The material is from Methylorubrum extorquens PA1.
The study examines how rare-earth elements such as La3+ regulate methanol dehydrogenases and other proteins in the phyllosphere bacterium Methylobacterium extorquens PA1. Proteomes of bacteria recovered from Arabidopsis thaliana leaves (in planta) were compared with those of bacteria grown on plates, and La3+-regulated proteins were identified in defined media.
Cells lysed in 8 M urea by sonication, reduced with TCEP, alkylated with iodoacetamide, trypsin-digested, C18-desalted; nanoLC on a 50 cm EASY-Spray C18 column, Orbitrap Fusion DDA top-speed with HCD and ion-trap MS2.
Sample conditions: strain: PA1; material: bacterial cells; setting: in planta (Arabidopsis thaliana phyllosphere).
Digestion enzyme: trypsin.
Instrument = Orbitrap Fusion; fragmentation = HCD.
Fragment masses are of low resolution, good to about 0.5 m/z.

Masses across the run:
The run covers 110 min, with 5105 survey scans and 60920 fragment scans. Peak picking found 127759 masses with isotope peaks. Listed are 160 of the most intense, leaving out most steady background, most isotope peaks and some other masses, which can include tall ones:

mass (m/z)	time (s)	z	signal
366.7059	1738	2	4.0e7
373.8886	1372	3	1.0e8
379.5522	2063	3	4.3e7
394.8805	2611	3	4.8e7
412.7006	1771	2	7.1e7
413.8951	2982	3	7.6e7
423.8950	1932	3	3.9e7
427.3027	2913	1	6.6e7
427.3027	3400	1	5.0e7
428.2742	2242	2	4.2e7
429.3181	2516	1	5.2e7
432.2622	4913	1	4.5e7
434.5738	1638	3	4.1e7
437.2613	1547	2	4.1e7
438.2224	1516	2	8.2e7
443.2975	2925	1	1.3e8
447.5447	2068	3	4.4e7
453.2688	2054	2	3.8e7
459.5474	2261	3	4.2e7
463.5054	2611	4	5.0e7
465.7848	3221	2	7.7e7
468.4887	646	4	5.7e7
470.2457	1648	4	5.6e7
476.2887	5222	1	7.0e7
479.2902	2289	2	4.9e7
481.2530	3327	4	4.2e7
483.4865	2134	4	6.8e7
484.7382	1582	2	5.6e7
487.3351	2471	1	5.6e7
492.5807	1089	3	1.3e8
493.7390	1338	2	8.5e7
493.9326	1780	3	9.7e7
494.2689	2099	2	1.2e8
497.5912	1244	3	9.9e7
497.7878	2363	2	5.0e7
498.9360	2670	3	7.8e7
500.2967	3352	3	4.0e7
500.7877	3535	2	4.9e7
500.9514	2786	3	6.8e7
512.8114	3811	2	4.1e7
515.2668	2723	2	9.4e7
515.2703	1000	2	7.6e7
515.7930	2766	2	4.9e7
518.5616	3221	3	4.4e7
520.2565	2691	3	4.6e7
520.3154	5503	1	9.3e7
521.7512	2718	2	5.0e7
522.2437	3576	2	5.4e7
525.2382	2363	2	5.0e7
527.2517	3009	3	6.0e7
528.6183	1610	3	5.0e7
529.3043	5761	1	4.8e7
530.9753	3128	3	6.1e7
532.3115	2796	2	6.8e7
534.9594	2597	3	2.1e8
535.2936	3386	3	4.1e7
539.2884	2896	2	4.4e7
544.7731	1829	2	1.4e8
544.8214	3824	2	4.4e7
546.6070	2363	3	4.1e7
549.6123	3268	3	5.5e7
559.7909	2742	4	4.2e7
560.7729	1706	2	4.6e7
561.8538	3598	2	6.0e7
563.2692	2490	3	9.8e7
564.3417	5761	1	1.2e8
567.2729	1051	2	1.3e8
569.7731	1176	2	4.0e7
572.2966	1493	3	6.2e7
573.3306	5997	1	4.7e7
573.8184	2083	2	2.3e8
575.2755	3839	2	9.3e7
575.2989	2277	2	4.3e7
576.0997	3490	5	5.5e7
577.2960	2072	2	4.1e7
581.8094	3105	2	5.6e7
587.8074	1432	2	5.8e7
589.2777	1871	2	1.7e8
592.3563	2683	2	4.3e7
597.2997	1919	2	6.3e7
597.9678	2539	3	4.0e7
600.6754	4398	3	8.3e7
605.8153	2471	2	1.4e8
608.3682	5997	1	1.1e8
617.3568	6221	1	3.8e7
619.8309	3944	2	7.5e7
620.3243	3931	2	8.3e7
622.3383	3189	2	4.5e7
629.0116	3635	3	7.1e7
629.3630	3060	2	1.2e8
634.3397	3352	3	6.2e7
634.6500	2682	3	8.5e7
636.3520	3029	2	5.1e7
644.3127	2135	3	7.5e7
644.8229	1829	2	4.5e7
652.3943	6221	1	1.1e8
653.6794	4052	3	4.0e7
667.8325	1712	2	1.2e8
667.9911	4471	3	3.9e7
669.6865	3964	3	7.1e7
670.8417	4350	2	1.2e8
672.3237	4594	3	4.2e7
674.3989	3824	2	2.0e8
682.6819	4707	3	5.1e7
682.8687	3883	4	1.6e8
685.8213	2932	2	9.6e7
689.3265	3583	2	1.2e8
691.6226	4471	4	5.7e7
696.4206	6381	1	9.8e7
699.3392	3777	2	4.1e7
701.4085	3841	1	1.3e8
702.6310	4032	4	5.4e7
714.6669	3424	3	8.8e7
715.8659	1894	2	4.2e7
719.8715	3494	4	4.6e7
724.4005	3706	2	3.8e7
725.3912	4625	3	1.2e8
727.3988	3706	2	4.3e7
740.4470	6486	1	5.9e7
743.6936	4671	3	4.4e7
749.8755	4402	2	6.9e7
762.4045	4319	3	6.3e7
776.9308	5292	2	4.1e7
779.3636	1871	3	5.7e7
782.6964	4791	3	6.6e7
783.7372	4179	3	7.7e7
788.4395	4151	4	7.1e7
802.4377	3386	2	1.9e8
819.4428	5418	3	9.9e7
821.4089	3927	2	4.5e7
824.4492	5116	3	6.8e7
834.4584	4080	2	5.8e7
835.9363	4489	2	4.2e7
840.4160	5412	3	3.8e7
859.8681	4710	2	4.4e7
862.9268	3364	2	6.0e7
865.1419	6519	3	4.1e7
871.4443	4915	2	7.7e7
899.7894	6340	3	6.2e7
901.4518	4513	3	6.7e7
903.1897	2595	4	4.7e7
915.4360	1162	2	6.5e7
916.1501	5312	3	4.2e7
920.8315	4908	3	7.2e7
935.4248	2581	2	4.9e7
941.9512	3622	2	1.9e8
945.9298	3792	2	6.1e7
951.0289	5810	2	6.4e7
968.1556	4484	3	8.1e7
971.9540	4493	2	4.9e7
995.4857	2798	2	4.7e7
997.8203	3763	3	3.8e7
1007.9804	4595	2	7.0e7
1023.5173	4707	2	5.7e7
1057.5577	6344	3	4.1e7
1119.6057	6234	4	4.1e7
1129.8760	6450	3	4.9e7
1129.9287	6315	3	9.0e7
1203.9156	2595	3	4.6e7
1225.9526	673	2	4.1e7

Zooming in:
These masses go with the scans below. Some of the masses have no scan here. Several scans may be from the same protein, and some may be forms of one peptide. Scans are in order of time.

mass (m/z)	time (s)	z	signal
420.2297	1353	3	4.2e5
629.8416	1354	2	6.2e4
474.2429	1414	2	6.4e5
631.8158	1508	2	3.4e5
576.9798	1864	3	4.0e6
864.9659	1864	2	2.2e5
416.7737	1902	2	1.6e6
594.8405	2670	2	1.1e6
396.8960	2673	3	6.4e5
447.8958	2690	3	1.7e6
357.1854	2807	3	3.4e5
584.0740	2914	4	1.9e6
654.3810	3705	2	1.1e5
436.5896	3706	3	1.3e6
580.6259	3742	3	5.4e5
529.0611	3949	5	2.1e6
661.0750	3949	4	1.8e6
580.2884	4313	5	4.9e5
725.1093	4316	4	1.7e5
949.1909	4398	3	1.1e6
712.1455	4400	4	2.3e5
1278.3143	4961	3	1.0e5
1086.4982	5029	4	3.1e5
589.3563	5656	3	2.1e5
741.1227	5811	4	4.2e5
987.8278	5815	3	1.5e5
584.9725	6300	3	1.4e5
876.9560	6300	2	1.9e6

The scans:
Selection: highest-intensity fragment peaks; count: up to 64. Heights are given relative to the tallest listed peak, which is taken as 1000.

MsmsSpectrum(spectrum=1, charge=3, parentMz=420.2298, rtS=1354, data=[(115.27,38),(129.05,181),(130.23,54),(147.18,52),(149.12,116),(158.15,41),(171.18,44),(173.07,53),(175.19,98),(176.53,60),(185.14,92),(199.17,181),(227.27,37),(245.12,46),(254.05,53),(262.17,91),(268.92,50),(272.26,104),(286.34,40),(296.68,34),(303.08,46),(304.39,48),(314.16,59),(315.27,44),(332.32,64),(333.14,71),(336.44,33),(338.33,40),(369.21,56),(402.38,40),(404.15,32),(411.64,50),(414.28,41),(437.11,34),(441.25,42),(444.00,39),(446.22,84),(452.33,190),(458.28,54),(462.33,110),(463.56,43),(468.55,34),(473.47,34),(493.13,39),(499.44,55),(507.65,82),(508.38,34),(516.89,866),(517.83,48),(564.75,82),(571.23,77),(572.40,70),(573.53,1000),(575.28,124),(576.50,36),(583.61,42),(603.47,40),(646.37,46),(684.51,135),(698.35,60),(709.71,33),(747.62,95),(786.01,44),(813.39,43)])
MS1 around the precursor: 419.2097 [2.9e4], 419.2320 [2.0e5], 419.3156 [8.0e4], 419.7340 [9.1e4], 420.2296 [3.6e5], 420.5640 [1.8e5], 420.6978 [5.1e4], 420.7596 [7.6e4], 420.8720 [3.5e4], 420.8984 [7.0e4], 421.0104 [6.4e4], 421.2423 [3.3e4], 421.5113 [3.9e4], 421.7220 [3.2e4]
Peak annotations: [(175.19, "y1"), (262.17, "y2"), (333.14, "y3"), (462.33, "y4"), (575.28, "y5"), (747.62, "y7"), (452.33, "y8²⁺"), (516.89, "y9²⁺"), (573.53, "y10²⁺"), (227.27, "b2"), (684.51, "b6"), (199.17, "a2"), (564.75, "y10-H2O²⁺ or y10-NH3²⁺")]
Proposed peptide: IIERGDIEASR
Match probability: 99%
From: Lytic murein transglycosylase (BK022_13085, A0A1S1P5H7, Methylorubrum extorquens)

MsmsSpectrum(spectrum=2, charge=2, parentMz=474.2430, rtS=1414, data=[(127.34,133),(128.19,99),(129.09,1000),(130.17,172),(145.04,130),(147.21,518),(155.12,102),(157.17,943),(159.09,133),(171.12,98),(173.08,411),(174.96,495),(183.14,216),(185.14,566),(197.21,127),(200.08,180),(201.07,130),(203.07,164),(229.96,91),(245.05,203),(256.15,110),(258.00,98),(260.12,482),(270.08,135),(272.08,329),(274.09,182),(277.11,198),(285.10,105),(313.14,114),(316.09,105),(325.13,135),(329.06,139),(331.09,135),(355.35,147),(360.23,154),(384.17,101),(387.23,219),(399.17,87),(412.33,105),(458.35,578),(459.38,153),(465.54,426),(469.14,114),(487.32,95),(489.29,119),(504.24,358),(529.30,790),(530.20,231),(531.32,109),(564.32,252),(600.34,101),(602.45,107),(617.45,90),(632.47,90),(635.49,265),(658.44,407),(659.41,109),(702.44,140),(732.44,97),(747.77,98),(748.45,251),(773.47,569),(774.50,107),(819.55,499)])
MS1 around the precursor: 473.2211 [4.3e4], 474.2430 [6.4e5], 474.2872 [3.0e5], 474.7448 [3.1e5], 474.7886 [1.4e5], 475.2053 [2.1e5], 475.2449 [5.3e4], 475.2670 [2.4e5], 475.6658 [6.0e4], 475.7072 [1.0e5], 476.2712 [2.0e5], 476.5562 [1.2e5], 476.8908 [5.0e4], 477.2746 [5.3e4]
Peak annotations: [(274.09, "y2"), (387.23, "y3"), (458.35, "y4"), (529.30, "y5"), (658.44, "y6"), (773.47, "y7"), (256.15, "y2-H2O"), (272.08, "b3-H2O"), (147.21, "a2"), (157.17, "y1-H2O or b2-H2O"), (174.96, "b2 or y1"), (465.54, "prec-H2O²⁺"), (459.38, "y4+i"), (530.20, "y5+i"), (659.41, "y6+i"), (774.50, "y7+i")]
Proposed peptide: SSDEAALVR
Match probability: 99%
From: Uncharacterized protein (BK022_06050, A0A1S1P9U6, Methylorubrum extorquens)

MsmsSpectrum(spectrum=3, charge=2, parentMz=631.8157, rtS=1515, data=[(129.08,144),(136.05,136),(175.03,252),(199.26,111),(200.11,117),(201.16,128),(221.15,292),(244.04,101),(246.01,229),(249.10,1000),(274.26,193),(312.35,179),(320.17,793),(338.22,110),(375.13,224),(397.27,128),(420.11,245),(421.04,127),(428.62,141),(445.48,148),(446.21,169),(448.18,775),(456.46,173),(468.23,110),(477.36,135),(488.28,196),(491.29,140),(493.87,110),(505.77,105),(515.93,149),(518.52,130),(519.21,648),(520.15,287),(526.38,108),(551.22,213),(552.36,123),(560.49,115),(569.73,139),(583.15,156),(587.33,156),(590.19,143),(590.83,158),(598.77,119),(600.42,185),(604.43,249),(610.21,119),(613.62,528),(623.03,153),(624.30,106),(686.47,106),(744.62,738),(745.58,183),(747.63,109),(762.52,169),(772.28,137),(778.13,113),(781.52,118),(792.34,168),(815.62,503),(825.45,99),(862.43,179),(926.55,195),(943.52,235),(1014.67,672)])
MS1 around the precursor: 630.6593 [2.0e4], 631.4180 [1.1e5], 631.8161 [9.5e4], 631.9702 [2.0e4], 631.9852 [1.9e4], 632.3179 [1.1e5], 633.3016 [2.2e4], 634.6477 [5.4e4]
Peak annotations: [(175.03, "y1"), (246.01, "y2"), (375.13, "y3"), (446.21, "y4"), (744.62, "y7"), (815.62, "y8"), (943.52, "y9"), (1014.67, "y10"), (249.10, "b2"), (320.17, "b3"), (448.18, "b4"), (519.21, "b5"), (221.15, "a2"), (420.11, "a4"), (491.29, "a5"), (623.03, "prec-H2O²⁺"), (520.15, "b5+i"), (745.58, "y7+i")]
Proposed peptide: [Gln->pyro-Glu]-QHAQALANAEAR
Match probability: 99%
From: Lytic murein transglycosylase (BK022_13085, A0A1S1P5H7, Methylorubrum extorquens)

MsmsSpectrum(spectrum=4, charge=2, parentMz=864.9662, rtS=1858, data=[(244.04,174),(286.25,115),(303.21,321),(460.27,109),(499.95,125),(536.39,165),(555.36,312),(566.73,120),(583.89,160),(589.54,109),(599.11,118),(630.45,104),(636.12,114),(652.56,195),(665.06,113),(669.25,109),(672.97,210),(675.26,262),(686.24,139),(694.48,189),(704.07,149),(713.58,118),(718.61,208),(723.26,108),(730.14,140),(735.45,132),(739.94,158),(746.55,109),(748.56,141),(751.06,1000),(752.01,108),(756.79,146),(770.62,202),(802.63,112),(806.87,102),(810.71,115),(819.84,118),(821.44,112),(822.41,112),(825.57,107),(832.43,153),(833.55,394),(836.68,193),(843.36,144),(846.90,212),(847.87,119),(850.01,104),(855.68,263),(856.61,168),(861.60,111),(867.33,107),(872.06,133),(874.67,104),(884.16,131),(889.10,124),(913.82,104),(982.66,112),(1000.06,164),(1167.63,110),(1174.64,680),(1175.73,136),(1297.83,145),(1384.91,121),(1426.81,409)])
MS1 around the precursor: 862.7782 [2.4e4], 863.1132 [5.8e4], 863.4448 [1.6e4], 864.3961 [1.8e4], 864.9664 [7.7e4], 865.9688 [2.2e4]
Peak annotations: [(303.21, "y2"), (460.27, "y8²⁺"), (1174.64, "y11"), (751.06, "y14²⁺"), (555.36, "b5"), (652.56, "b6"), (982.66, "b10"), (1297.83, "b13"), (1426.81, "b14"), (1167.63, "b12-NH3"), (1175.73, "y11+i")]
Proposed peptide: VEVARPASTATTIEQR
Match probability: 99%
From: DEAD-box ATP-dependent RNA helicase RhpA (KEC54_22425, A0AAX3WCS8, Methylorubrum extorquens)

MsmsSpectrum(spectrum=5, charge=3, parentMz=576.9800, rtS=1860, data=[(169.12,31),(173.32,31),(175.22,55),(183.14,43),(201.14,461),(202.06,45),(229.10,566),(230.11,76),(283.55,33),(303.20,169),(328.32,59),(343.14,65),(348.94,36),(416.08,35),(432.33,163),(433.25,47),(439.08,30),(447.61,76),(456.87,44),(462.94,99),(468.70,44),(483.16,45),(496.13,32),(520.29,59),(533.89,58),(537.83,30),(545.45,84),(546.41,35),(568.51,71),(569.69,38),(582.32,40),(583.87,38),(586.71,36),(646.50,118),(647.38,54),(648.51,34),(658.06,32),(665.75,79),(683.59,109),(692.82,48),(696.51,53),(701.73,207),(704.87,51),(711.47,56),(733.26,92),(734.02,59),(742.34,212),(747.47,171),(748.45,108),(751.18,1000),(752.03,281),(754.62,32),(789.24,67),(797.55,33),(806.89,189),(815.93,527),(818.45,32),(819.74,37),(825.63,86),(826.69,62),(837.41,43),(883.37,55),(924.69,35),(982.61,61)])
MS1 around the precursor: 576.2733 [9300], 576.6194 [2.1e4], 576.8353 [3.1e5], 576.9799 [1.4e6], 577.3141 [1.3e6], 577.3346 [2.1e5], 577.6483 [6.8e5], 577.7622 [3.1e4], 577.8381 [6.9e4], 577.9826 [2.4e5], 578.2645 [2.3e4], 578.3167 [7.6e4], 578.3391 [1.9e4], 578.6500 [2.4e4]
Same neutral mass as scan 4, at another charge and at about the same time. The peaks in common include that scan's b10, y2 and y14²⁺.
Peak annotations: [(175.22, "y1"), (303.20, "y2"), (432.33, "y3"), (545.45, "y4"), (646.50, "y5"), (747.47, "y6"), (818.45, "y7"), (701.73, "y13²⁺"), (751.18, "y14²⁺"), (815.93, "y15²⁺"), (229.10, "b2"), (328.32, "b3"), (982.61, "b10"), (201.14, "a2"), (742.34, "y14-H2O²⁺ or y14-NH3²⁺"), (806.89, "y15-H2O²⁺ or y15-NH3²⁺"), (433.25, "y3+i"), (546.41, "y4+i"), (647.38, "y5+i"), (748.45, "y6+i")]
Proposed peptide: VEVARPASTATTIEQR
Match probability: 99%
From: DEAD-box ATP-dependent RNA helicase RhpA (KEC54_22425, A0AAX3WCS8, Methylorubrum extorquens)

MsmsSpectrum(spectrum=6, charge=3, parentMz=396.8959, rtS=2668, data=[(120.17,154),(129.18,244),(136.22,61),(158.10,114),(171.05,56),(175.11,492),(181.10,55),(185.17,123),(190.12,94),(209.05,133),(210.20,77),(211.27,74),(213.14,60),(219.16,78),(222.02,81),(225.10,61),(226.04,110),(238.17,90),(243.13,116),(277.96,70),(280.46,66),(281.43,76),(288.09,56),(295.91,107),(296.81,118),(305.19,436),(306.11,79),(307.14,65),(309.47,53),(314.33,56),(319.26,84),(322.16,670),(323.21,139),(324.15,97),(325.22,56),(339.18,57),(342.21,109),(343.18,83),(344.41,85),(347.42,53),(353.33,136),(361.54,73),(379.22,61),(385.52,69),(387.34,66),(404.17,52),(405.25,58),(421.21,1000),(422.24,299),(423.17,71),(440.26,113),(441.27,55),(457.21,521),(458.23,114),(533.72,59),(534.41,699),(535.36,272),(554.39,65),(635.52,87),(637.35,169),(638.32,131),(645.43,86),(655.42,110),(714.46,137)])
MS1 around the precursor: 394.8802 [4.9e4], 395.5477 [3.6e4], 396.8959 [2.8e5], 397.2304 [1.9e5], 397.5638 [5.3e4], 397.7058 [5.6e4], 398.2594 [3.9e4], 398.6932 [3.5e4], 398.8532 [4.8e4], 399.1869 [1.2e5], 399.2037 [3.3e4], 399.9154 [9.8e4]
Peak annotations: [(175.11, "y1"), (322.16, "y2"), (421.21, "y3"), (534.41, "y4"), (635.52, "y5"), (243.13, "b2"), (342.21, "b3"), (457.21, "b4"), (554.39, "b5"), (655.42, "b6"), (158.10, "y1-NH3"), (305.19, "y2-NH3"), (404.17, "y3-NH3"), (714.46, "y6-H2O"), (225.10, "b2-H2O"), (637.35, "b6-H2O"), (319.26, "b6-H2O²⁺"), (120.17, "imm(F)"), (422.24, "y3+i"), (458.23, "b4+i"), (535.36, "y4+i")]
Proposed peptide: NKVDPTLVFR
Match probability: 99%
From: Succinate dehydrogenase iron-sulfur subunit (sdhB, Q84FZ2, Methylorubrum extorquens)

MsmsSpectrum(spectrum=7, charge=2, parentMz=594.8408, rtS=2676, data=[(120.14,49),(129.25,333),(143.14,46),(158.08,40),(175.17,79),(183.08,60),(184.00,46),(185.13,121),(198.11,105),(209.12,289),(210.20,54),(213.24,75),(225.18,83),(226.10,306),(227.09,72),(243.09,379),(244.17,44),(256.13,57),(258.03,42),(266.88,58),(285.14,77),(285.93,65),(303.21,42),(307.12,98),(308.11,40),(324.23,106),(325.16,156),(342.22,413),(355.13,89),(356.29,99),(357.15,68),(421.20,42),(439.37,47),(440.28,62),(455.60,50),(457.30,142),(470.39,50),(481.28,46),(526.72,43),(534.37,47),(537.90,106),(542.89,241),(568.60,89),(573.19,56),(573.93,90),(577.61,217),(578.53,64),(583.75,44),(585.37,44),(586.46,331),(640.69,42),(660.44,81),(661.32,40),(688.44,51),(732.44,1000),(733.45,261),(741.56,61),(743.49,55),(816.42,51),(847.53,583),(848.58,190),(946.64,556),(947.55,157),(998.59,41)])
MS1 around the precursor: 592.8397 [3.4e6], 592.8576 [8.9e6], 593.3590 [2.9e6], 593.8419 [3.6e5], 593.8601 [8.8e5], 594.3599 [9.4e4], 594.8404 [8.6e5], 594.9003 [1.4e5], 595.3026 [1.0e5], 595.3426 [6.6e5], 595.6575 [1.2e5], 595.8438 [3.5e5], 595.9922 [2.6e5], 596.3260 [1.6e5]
The same neutral mass as scan 6, at another charge and at about the same time. Recurring here: scan 6's b2, b3, b4, y1, y3 and y4.
Peak annotations: [(175.17, "y1"), (421.20, "y3"), (534.37, "y4"), (732.44, "y6"), (847.53, "y7"), (946.64, "y8"), (537.90, "y9²⁺"), (243.09, "b2"), (342.22, "b3"), (457.30, "b4"), (158.08, "y1-NH3"), (225.18, "b2-H2O"), (226.10, "b2-NH3"), (324.23, "b3-H2O"), (325.16, "b3-NH3"), (439.37, "b4-H2O"), (440.28, "b4-NH3"), (120.14, "imm(F)"), (733.45, "y6+i"), (848.58, "y7+i"), (947.55, "y8+i")]
Proposed peptide: NKVDPTLVFR
Match probability: 99%
From: Succinate dehydrogenase iron-sulfur subunit (sdhB, Q84FZ2, Methylorubrum extorquens)

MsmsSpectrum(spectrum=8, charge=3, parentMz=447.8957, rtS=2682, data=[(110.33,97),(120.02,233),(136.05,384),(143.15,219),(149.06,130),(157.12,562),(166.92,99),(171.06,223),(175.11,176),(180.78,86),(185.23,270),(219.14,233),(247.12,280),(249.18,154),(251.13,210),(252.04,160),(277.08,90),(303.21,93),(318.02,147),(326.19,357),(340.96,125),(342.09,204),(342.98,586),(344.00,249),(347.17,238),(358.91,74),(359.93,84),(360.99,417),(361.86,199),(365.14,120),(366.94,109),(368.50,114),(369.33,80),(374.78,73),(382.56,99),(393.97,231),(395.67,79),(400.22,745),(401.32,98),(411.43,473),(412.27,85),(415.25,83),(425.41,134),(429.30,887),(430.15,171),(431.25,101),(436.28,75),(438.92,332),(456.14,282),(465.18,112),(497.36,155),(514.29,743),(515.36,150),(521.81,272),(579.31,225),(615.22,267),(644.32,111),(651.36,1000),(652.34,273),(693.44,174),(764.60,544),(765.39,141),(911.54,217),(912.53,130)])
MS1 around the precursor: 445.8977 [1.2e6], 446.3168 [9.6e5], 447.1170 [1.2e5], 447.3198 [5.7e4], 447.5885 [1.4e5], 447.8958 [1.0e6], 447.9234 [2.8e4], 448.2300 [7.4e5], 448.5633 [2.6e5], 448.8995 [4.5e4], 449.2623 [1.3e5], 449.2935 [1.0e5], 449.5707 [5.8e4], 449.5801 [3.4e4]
Peak annotations: [(175.11, "y1"), (303.21, "y2"), (400.22, "y3"), (514.29, "y4"), (651.36, "y5"), (326.19, "y5²⁺"), (764.60, "y6"), (911.54, "y7"), (521.81, "y8²⁺"), (579.31, "y9²⁺"), (185.23, "b2"), (157.12, "a2 or y1-H2O"), (120.02, "imm(F)"), (401.32, "y3+i"), (515.36, "y4+i"), (652.34, "y5+i"), (912.53, "y7+i")]
Proposed peptide: LADMFLHNPQR
Match probability: 99%
From: DEAD-box ATP-dependent RNA helicase RhpA (KEC54_22425, A0AAX3WCS8, Methylorubrum extorquens)

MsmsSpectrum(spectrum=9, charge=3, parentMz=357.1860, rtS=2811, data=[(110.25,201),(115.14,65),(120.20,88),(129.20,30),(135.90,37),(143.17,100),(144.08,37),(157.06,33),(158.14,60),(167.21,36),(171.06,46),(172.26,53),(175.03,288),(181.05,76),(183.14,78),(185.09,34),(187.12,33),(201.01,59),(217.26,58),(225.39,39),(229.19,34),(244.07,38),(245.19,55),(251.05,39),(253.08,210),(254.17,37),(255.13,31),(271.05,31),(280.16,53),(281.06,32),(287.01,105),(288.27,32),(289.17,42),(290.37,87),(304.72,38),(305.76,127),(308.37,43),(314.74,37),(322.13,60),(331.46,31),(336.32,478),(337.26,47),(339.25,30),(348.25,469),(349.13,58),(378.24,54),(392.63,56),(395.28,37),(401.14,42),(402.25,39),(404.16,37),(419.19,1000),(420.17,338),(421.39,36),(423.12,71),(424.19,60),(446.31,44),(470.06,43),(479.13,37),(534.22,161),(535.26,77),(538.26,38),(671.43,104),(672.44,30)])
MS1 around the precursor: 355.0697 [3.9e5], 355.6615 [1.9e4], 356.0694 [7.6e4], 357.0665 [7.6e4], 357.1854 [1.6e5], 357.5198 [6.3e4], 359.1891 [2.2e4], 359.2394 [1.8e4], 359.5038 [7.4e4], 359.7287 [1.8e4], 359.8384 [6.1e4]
Peak annotations: [(175.03, "y1"), (322.13, "y2"), (419.19, "y3"), (534.22, "y4"), (671.43, "y5"), (336.32, "y5²⁺"), (392.63, "y6²⁺"), (120.20, "imm(F)"), (420.17, "y3+i"), (535.26, "y4+i"), (672.44, "y5+i")]
Proposed peptide: LDGLHDPFR
Match probability: 99%
From: Succinate dehydrogenase iron-sulfur subunit (sdhB, Q84FZ2, Methylorubrum extorquens)

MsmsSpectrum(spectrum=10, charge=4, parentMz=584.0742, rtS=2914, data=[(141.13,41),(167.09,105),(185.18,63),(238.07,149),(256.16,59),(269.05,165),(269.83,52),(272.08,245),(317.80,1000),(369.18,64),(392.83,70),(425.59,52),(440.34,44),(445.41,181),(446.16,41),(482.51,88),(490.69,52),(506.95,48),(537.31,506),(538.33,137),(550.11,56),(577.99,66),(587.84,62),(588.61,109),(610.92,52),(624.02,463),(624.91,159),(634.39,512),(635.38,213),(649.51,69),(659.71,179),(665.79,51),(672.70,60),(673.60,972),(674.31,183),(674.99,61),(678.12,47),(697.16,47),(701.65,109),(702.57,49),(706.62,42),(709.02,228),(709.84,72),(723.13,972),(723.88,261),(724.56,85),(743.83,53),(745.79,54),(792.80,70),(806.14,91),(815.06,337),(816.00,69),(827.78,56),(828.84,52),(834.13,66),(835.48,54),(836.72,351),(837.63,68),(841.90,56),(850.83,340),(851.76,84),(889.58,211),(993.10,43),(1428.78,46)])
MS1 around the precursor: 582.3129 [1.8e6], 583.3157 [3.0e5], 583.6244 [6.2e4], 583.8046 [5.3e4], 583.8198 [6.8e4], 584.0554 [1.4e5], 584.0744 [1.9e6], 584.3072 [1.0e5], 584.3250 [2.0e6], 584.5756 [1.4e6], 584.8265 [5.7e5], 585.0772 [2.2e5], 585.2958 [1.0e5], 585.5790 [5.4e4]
Peak annotations: [(440.34, "y4"), (425.59, "b7²⁺"), (588.61, "b10²⁺"), (624.02, "b11²⁺"), (673.60, "b12²⁺"), (709.02, "b13²⁺"), (806.14, "b15²⁺"), (272.08, "y2 or b2")]
Proposed peptide: RDPVREPEPVAVAPPAPLAPPR via the M+2 peak
Match probability: 55%
Alternative assignments: RPVDPLPGGPPRDGVDAVPPAPR via the M+1 peak [35%]
The fragments do not clearly separate these candidates.
From: DEAD-box ATP-dependent RNA helicase RhpA (KEC54_22425, A0AAX3WCS8, Methylorubrum extorquens), if the peptide is right

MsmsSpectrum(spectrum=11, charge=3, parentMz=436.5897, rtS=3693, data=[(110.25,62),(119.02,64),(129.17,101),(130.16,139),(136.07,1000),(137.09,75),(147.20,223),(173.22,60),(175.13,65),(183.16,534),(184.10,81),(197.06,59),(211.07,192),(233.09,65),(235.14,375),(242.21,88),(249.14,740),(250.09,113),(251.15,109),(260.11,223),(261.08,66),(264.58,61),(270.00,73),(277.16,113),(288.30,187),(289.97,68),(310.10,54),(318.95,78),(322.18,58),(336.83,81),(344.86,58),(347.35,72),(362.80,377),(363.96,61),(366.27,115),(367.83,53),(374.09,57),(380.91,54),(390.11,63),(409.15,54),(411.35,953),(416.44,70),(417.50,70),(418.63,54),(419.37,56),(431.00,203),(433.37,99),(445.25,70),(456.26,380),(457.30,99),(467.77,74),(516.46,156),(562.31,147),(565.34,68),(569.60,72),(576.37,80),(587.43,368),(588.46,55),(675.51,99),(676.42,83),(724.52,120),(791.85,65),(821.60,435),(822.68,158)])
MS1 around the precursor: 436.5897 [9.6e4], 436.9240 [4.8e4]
Peak annotations: [(147.20, "y1"), (260.11, "y2"), (456.26, "y4"), (587.43, "y5"), (724.52, "y6"), (362.80, "y6²⁺"), (821.60, "y7"), (411.35, "y7²⁺"), (467.77, "y8²⁺"), (516.46, "y9²⁺"), (277.16, "b2"), (129.17, "y1-H2O"), (130.16, "y1-NH3"), (249.14, "a2"), (242.21, "y2-H2O or y6³⁺"), (431.00, "prec-H2O³⁺"), (110.25, "imm(H)"), (136.07, "imm(Y)"), (457.30, "y4+i"), (588.46, "y5+i"), (822.68, "y7+i")]
Proposed peptide: IYPLPHMPVLK
Match probability: 99%
From: Succinate dehydrogenase iron-sulfur subunit (sdhB, Q84FZ2, Methylorubrum extorquens)

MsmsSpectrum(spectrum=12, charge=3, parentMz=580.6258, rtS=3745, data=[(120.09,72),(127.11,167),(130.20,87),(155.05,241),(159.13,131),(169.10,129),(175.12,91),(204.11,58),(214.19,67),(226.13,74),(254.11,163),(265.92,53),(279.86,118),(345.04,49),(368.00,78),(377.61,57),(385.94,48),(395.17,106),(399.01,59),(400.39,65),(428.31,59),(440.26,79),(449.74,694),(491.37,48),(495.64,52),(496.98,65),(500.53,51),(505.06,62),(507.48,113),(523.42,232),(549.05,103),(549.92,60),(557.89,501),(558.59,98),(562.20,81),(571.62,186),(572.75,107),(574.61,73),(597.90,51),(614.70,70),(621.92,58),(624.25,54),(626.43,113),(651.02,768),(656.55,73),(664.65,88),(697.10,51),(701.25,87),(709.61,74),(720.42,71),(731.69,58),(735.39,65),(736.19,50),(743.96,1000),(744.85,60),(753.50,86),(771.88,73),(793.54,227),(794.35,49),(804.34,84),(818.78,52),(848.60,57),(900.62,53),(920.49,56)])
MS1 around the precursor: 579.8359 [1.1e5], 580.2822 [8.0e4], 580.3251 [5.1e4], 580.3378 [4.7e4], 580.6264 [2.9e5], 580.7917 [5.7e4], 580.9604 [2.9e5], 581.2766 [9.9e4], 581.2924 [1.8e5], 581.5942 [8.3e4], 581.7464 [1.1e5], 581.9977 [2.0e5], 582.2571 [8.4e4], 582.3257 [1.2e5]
Peak annotations: [(175.12, "y1"), (279.86, "y4²⁺"), (449.74, "y8²⁺"), (507.48, "y9²⁺"), (557.89, "y10²⁺"), (651.02, "y11²⁺"), (743.96, "y12²⁺"), (793.54, "y13²⁺"), (155.05, "b2"), (254.11, "b3"), (440.26, "b4"), (626.43, "b5"), (753.50, "y6-NH3"), (127.11, "a2"), (226.13, "a3"), (159.13, "imm(W)")]
Proposed peptide: GPVWWTDGAPDLNRR
Match probability: 99%
From: Uncharacterized protein (BK022_06050, A0A1S1P9U6, Methylorubrum extorquens)

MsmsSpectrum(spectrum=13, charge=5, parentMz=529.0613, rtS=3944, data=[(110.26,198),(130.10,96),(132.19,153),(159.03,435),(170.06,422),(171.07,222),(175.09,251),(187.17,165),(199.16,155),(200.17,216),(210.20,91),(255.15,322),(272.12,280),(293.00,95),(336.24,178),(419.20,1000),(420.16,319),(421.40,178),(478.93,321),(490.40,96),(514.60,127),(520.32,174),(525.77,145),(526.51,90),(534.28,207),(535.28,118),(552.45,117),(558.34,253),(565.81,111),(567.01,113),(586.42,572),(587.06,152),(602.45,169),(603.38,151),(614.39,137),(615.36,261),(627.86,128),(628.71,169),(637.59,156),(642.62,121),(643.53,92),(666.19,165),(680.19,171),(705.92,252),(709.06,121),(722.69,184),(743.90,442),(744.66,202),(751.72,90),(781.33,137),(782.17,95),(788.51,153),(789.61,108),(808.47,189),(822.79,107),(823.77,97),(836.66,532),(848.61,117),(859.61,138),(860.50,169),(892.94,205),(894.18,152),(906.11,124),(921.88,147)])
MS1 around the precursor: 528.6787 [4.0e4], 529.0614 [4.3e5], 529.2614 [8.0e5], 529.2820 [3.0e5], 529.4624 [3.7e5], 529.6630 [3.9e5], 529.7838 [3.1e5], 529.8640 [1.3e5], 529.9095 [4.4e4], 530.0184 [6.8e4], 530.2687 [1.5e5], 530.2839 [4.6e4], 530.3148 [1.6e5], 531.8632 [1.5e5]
Compared with scan 9, this peptide measures about 1571.73 Da heavier. Recurring here: that scan's y1, y3 and y4.
Peak annotations: [(175.09, "y1"), (419.20, "y3"), (534.28, "y4"), (478.93, "y8²⁺"), (586.42, "y15³⁺"), (743.90, "y19³⁺"), (615.36, "b5"), (709.06, "b12²⁺"), (272.12, "a2"), (525.77, "prec-H2O⁵⁺"), (110.26, "imm(H)"), (159.03, "imm(W)"), (420.16, "y3+i")]
Proposed peptide: WLIDSRDENTGERLDGLHDPFR
Match probability: 99%
From: Succinate dehydrogenase iron-sulfur subunit (sdhB, Q84FZ2, Methylorubrum extorquens)

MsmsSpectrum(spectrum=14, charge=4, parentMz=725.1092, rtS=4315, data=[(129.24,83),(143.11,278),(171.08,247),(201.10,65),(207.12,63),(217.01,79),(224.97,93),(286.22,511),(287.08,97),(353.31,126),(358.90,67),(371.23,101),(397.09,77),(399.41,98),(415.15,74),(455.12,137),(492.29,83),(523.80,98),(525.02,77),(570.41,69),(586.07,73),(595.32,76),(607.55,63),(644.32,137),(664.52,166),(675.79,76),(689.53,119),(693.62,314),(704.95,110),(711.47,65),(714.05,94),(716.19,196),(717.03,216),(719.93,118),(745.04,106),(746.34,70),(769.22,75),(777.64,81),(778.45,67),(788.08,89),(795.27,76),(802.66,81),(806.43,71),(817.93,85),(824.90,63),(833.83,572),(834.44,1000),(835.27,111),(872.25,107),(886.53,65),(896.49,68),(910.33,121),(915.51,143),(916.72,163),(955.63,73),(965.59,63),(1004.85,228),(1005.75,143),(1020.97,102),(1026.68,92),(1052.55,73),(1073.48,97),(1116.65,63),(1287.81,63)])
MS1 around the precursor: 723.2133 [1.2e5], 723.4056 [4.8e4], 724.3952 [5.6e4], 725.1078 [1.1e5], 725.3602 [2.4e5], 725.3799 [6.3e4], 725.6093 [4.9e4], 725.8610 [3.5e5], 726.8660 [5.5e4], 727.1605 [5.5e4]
Peak annotations: [(689.53, "y5"), (915.51, "y7"), (1052.55, "y8"), (595.32, "y9²⁺"), (693.62, "y11²⁺"), (1004.85, "y16²⁺"), (1073.48, "y17²⁺"), (1116.65, "y18²⁺"), (745.04, "y18³⁺"), (833.83, "y21³⁺"), (171.08, "b2"), (286.22, "b3"), (399.41, "b4"), (806.43, "b15²⁺"), (143.11, "a2"), (371.23, "a4")]
Proposed peptide: GLDIPAVSHVFNFDVPHHPEDYVHR
Match probability: 99%
From: DEAD-box ATP-dependent RNA helicase RhpA (KEC54_22425, A0AAX3WCS8, Methylorubrum extorquens)

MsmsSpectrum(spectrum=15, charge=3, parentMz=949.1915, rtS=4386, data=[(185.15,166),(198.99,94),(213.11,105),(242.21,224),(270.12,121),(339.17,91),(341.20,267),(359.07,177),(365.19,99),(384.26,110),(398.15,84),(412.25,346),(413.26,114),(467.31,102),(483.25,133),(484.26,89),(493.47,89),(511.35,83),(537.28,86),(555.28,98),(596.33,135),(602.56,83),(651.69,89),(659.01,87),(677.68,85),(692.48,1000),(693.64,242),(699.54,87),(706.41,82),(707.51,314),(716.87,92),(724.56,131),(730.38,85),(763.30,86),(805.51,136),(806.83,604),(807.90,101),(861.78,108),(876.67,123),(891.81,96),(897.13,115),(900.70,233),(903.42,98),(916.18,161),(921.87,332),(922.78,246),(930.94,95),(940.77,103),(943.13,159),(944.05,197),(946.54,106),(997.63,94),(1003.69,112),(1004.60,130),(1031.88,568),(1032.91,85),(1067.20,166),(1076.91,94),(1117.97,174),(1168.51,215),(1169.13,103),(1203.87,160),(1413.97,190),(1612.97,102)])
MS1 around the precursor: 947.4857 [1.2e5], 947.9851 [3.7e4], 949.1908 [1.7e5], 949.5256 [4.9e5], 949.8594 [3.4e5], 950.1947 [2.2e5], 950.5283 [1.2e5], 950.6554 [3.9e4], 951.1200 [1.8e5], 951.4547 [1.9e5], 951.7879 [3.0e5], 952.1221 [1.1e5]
Peak annotations: [(359.07, "y3"), (692.48, "y6"), (805.51, "y7"), (876.67, "y8"), (1203.87, "y11"), (602.56, "y11²⁺"), (659.01, "y12²⁺"), (1413.97, "y13"), (707.51, "y13²⁺"), (806.83, "y15²⁺"), (1031.88, "y19²⁺"), (1067.20, "y20²⁺"), (1117.97, "y21²⁺"), (1168.51, "y22²⁺"), (213.11, "b2"), (341.20, "b3"), (412.25, "b4"), (511.35, "b5"), (716.87, "b14²⁺"), (185.15, "a2"), (921.87, "y17²⁺ or b18²⁺"), (1004.60, "y9 or b10"), (413.26, "b4+i"), (693.64, "y6+i")]
Proposed peptide: VLQAVTTAGYTEPTPIQAQAIPHVLAR
Match probability: 99%
From: DEAD-box ATP-dependent RNA helicase RhpA (KEC54_22425, A0AAX3WCS8, Methylorubrum extorquens)

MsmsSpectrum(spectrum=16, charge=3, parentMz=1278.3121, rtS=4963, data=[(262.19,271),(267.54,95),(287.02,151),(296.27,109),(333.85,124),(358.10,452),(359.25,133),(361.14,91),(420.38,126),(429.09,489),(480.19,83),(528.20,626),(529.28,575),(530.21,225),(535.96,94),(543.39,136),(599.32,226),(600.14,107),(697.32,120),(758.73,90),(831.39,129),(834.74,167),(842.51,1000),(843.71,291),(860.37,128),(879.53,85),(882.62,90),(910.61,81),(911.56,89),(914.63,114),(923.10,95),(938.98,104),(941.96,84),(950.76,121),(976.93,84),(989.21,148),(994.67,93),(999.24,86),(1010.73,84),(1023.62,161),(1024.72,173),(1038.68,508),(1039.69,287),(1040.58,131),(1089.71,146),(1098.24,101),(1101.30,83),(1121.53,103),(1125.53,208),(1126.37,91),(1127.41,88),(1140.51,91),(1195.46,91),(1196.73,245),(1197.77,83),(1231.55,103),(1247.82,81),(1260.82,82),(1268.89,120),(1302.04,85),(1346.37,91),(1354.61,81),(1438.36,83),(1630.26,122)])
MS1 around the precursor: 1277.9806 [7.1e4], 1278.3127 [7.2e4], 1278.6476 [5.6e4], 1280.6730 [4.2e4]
Peak annotations: no assignments
Proposed peptide: not identified

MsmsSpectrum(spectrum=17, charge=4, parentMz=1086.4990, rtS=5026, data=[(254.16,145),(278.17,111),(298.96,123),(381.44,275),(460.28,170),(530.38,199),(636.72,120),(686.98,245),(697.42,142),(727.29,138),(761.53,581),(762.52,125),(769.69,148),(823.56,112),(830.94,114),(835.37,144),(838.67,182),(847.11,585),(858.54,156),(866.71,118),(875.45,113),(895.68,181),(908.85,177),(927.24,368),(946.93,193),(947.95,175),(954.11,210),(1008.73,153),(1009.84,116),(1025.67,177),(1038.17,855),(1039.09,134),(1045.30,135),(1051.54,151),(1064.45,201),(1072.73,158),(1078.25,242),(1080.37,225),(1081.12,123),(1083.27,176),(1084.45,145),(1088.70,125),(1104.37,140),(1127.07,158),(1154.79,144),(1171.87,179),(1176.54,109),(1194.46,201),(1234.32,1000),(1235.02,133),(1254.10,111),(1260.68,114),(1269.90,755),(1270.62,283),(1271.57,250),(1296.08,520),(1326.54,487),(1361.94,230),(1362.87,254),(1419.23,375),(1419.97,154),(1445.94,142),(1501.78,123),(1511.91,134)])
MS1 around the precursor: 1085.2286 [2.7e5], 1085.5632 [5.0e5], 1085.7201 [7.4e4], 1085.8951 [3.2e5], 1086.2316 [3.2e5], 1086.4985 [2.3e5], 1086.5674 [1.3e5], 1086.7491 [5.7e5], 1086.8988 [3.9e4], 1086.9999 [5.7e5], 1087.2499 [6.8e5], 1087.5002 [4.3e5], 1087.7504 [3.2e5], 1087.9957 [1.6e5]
Peak annotations: [(761.53, "y6"), (381.44, "y6²⁺"), (530.38, "y9²⁺"), (686.98, "y12²⁺"), (830.94, "y14²⁺"), (895.68, "y15²⁺"), (1038.17, "y18²⁺"), (1234.32, "y21²⁺"), (1269.90, "y22²⁺"), (1326.54, "y23²⁺"), (1361.94, "y24²⁺"), (1088.70, "y29³⁺"), (460.28, "b4"), (835.37, "b8"), (1080.37, "b10"), (847.11, "y22³⁺ or b16²⁺"), (762.52, "y6+i")]
Proposed peptide: EGIC[Carbamidomethyl]GSC[Carbamidomethyl]AMNIEGQNALAC[Carbamidomethyl]TMGIDEC[Carbamidomethyl]KTPDNALPFLTRK
Match probability: 90%
From: Succinate dehydrogenase iron-sulfur subunit (sdhB, Q84FZ2, Methylorubrum extorquens)

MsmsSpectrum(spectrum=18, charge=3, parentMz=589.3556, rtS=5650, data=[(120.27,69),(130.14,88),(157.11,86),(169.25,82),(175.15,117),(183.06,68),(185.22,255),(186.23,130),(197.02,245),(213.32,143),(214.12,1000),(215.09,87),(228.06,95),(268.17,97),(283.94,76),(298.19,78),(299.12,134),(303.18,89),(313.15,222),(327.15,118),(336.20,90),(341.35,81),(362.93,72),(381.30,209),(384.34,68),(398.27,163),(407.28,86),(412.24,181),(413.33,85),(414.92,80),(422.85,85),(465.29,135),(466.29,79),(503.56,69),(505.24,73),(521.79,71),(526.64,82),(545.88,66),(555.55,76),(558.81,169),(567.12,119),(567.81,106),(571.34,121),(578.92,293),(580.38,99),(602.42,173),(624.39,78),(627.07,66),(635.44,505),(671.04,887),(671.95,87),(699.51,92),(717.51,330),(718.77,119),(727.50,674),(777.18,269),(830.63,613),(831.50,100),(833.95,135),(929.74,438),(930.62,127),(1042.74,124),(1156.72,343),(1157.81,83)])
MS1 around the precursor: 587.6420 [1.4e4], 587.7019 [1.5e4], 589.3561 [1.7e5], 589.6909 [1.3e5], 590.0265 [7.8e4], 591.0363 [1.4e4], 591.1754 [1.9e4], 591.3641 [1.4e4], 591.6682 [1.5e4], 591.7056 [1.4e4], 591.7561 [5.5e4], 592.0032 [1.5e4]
Peak annotations: [(175.15, "y1"), (303.18, "y2"), (602.42, "y5"), (717.51, "y6"), (830.63, "y7"), (929.74, "y8"), (465.29, "y8²⁺"), (1042.74, "y9"), (521.79, "y9²⁺"), (1156.72, "y10"), (578.92, "y10²⁺"), (635.44, "y11²⁺"), (671.04, "y12²⁺"), (727.50, "y13²⁺"), (777.18, "y14²⁺"), (833.95, "y15²⁺"), (214.12, "b2"), (313.15, "b3"), (362.93, "b7²⁺"), (699.51, "y6-H2O"), (157.11, "y1-H2O or b3²⁺"), (831.50, "y7+i"), (930.62, "y8+i"), (1157.81, "y10+i")]
Proposed peptide: VNVLALNLVLDDLAKR
Match probability: 99%
From: Potassium-transporting ATPase KdpC subunit (kdpC, A9VZA4, Methylorubrum extorquens)

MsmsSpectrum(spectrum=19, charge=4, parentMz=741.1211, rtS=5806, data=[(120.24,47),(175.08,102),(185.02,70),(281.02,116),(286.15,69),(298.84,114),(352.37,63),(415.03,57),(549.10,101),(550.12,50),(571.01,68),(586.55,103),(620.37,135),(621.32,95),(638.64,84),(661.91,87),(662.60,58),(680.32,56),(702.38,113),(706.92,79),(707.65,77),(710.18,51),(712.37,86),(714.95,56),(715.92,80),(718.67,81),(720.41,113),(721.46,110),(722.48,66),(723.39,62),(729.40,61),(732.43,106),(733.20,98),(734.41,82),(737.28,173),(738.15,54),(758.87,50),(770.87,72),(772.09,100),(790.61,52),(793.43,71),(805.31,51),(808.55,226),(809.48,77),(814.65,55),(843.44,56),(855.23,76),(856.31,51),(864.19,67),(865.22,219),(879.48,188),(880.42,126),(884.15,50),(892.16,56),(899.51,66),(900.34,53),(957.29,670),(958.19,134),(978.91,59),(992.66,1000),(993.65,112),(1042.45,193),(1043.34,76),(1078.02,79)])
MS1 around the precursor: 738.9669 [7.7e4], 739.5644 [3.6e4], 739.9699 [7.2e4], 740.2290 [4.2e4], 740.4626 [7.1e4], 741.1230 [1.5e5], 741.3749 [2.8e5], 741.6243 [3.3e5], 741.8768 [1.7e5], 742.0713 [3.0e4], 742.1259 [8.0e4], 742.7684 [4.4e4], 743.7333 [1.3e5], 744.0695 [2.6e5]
Peak annotations: [(175.08, "y1"), (620.37, "y5"), (721.46, "y6"), (808.55, "y7"), (879.48, "y8"), (185.02, "b2"), (770.87, "b15²⁺"), (899.51, "b18²⁺"), (957.29, "b19²⁺"), (638.64, "b19³⁺"), (992.66, "b20²⁺"), (1042.45, "b21²⁺"), (718.67, "b22³⁺"), (702.38, "y14-H2O²⁺"), (120.24, "imm(F)"), (722.48, "y6+i"), (880.42, "y8+i")]
Proposed peptide: LAVDGDGDGRRDVVDSVADAVASTANFLR
Match probability: 99%
From: Lytic murein transglycosylase (BK022_13085, A0A1S1P5H7, Methylorubrum extorquens)

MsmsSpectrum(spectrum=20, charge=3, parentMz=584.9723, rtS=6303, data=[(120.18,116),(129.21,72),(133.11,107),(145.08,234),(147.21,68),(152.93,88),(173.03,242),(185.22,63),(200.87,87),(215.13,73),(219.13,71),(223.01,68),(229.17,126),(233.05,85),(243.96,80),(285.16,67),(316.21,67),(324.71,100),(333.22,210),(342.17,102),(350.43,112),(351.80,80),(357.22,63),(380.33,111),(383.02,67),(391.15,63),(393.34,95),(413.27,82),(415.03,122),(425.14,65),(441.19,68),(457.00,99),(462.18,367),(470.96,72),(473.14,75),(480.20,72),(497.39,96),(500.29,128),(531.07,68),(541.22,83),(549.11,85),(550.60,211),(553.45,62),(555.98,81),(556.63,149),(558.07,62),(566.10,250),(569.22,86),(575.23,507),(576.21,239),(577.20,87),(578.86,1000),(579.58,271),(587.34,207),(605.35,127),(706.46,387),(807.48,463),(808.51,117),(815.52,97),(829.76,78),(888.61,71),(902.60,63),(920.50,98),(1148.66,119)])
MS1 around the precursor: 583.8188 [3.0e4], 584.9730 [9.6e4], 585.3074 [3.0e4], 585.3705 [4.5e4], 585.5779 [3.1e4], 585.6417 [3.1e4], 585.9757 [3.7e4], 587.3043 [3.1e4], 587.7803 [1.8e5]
Peak annotations: [(333.22, "y3"), (462.18, "y4"), (575.23, "y5"), (706.46, "y6"), (807.48, "y7"), (920.50, "y8"), (1148.66, "y10"), (173.03, "b2"), (243.96, "b3"), (391.15, "b4"), (605.35, "b6"), (215.13, "y2-NH3"), (316.21, "y3-NH3"), (587.34, "b6-H2O"), (815.52, "b8-H2O"), (145.08, "a2"), (578.86, "prec-H2O³⁺"), (120.18, "imm(F)"), (576.21, "y5+i"), (808.51, "y7+i")]
Proposed peptide: TAAFTLPMLTMLETGR
Match probability: 99%
From: DEAD-box ATP-dependent RNA helicase RhpA (KEC54_22425, A0AAX3WCS8, Methylorubrum extorquens)

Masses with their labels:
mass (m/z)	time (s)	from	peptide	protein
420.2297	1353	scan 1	IIERGDIEASR	Lytic murein transglycosylase (A0A1S1P5H7)
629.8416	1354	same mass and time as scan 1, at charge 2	IIERGDIEASR	Lytic murein transglycosylase (A0A1S1P5H7)
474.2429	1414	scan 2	SSDEAALVR	Uncharacterized protein (A0A1S1P9U6)
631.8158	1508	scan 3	[Gln->pyro-Glu]-QHAQALANAEAR	Lytic murein transglycosylase (A0A1S1P5H7)
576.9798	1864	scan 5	VEVARPASTATTIEQR	DEAD-box ATP-dependent RNA helicase RhpA (A0AAX3WCS8)
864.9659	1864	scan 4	VEVARPASTATTIEQR	DEAD-box ATP-dependent RNA helicase RhpA (A0AAX3WCS8)
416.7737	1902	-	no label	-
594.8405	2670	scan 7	NKVDPTLVFR	sdhB
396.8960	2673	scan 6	NKVDPTLVFR	sdhB
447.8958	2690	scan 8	LADMFLHNPQR	DEAD-box ATP-dependent RNA helicase RhpA (A0AAX3WCS8)
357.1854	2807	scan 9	LDGLHDPFR	sdhB
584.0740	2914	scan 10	RDPVREPEPVAVAPPAPLAPPR via the M+2 peak (uncertain)	DEAD-box ATP-dependent RNA helicase RhpA (A0AAX3WCS8), if the peptide is right
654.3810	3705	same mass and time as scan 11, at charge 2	IYPLPHMPVLK	sdhB
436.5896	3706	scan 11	IYPLPHMPVLK	sdhB
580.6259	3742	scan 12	GPVWWTDGAPDLNRR	Uncharacterized protein (A0A1S1P9U6)
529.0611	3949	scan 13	WLIDSRDENTGERLDGLHDPFR	sdhB
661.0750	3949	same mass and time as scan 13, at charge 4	WLIDSRDENTGERLDGLHDPFR	sdhB
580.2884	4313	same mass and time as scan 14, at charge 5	GLDIPAVSHVFNFDVPHHPEDYVHR	DEAD-box ATP-dependent RNA helicase RhpA (A0AAX3WCS8)
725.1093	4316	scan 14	GLDIPAVSHVFNFDVPHHPEDYVHR	DEAD-box ATP-dependent RNA helicase RhpA (A0AAX3WCS8)
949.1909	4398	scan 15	VLQAVTTAGYTEPTPIQAQAIPHVLAR	DEAD-box ATP-dependent RNA helicase RhpA (A0AAX3WCS8)
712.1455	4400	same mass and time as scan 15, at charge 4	VLQAVTTAGYTEPTPIQAQAIPHVLAR	DEAD-box ATP-dependent RNA helicase RhpA (A0AAX3WCS8)
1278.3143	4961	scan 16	no label	-
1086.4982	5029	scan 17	EGIC[Carbamidomethyl]GSC[Carbamidomethyl]AMNIEGQNALAC[Carbamidomethyl]TMGIDEC[Carbamidomethyl]KTPDNALPFLTRK	sdhB
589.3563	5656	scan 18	VNVLALNLVLDDLAKR	kdpC
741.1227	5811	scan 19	LAVDGDGDGRRDVVDSVADAVASTANFLR	Lytic murein transglycosylase (A0A1S1P5H7)
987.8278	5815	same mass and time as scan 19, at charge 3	LAVDGDGDGRRDVVDSVADAVASTANFLR	Lytic murein transglycosylase (A0A1S1P5H7)
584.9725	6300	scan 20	TAAFTLPMLTMLETGR	DEAD-box ATP-dependent RNA helicase RhpA (A0AAX3WCS8)
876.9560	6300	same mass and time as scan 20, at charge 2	TAAFTLPMLTMLETGR	DEAD-box ATP-dependent RNA helicase RhpA (A0AAX3WCS8)

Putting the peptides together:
- Scans 1, 3 and 19: 3 peptides of Lytic murein transglycosylase (BK022_13085, A0A1S1P5H7, Methylorubrum extorquens). These scans cover residues 98-109, 164-174 and 196-224 of its 398 residues.
- Scans 2 and 12: 2 peptides of Uncharacterized protein (BK022_06050, A0A1S1P9U6, Methylorubrum extorquens). These scans cover residues 51-59 and 75-89 of its 114 residues.
- Scans 4, 5, 8, 14, 15 and 20: 5 peptides of DEAD-box ATP-dependent RNA helicase RhpA (KEC54_22425, A0AAX3WCS8, Methylorubrum extorquens). These scans cover residues 12-38, 52-67, 194-220 and 308-332 of its 519 residues. Scan 10 may belong here too.
- Scans 6, 7, 9, 11, 13 and 17: 5 peptides of Succinate dehydrogenase iron-sulfur subunit (sdhB, Q84FZ2, Methylorubrum extorquens). These scans cover residues 68-77, 82-120, 128-138 and 217-238 of its 274 residues.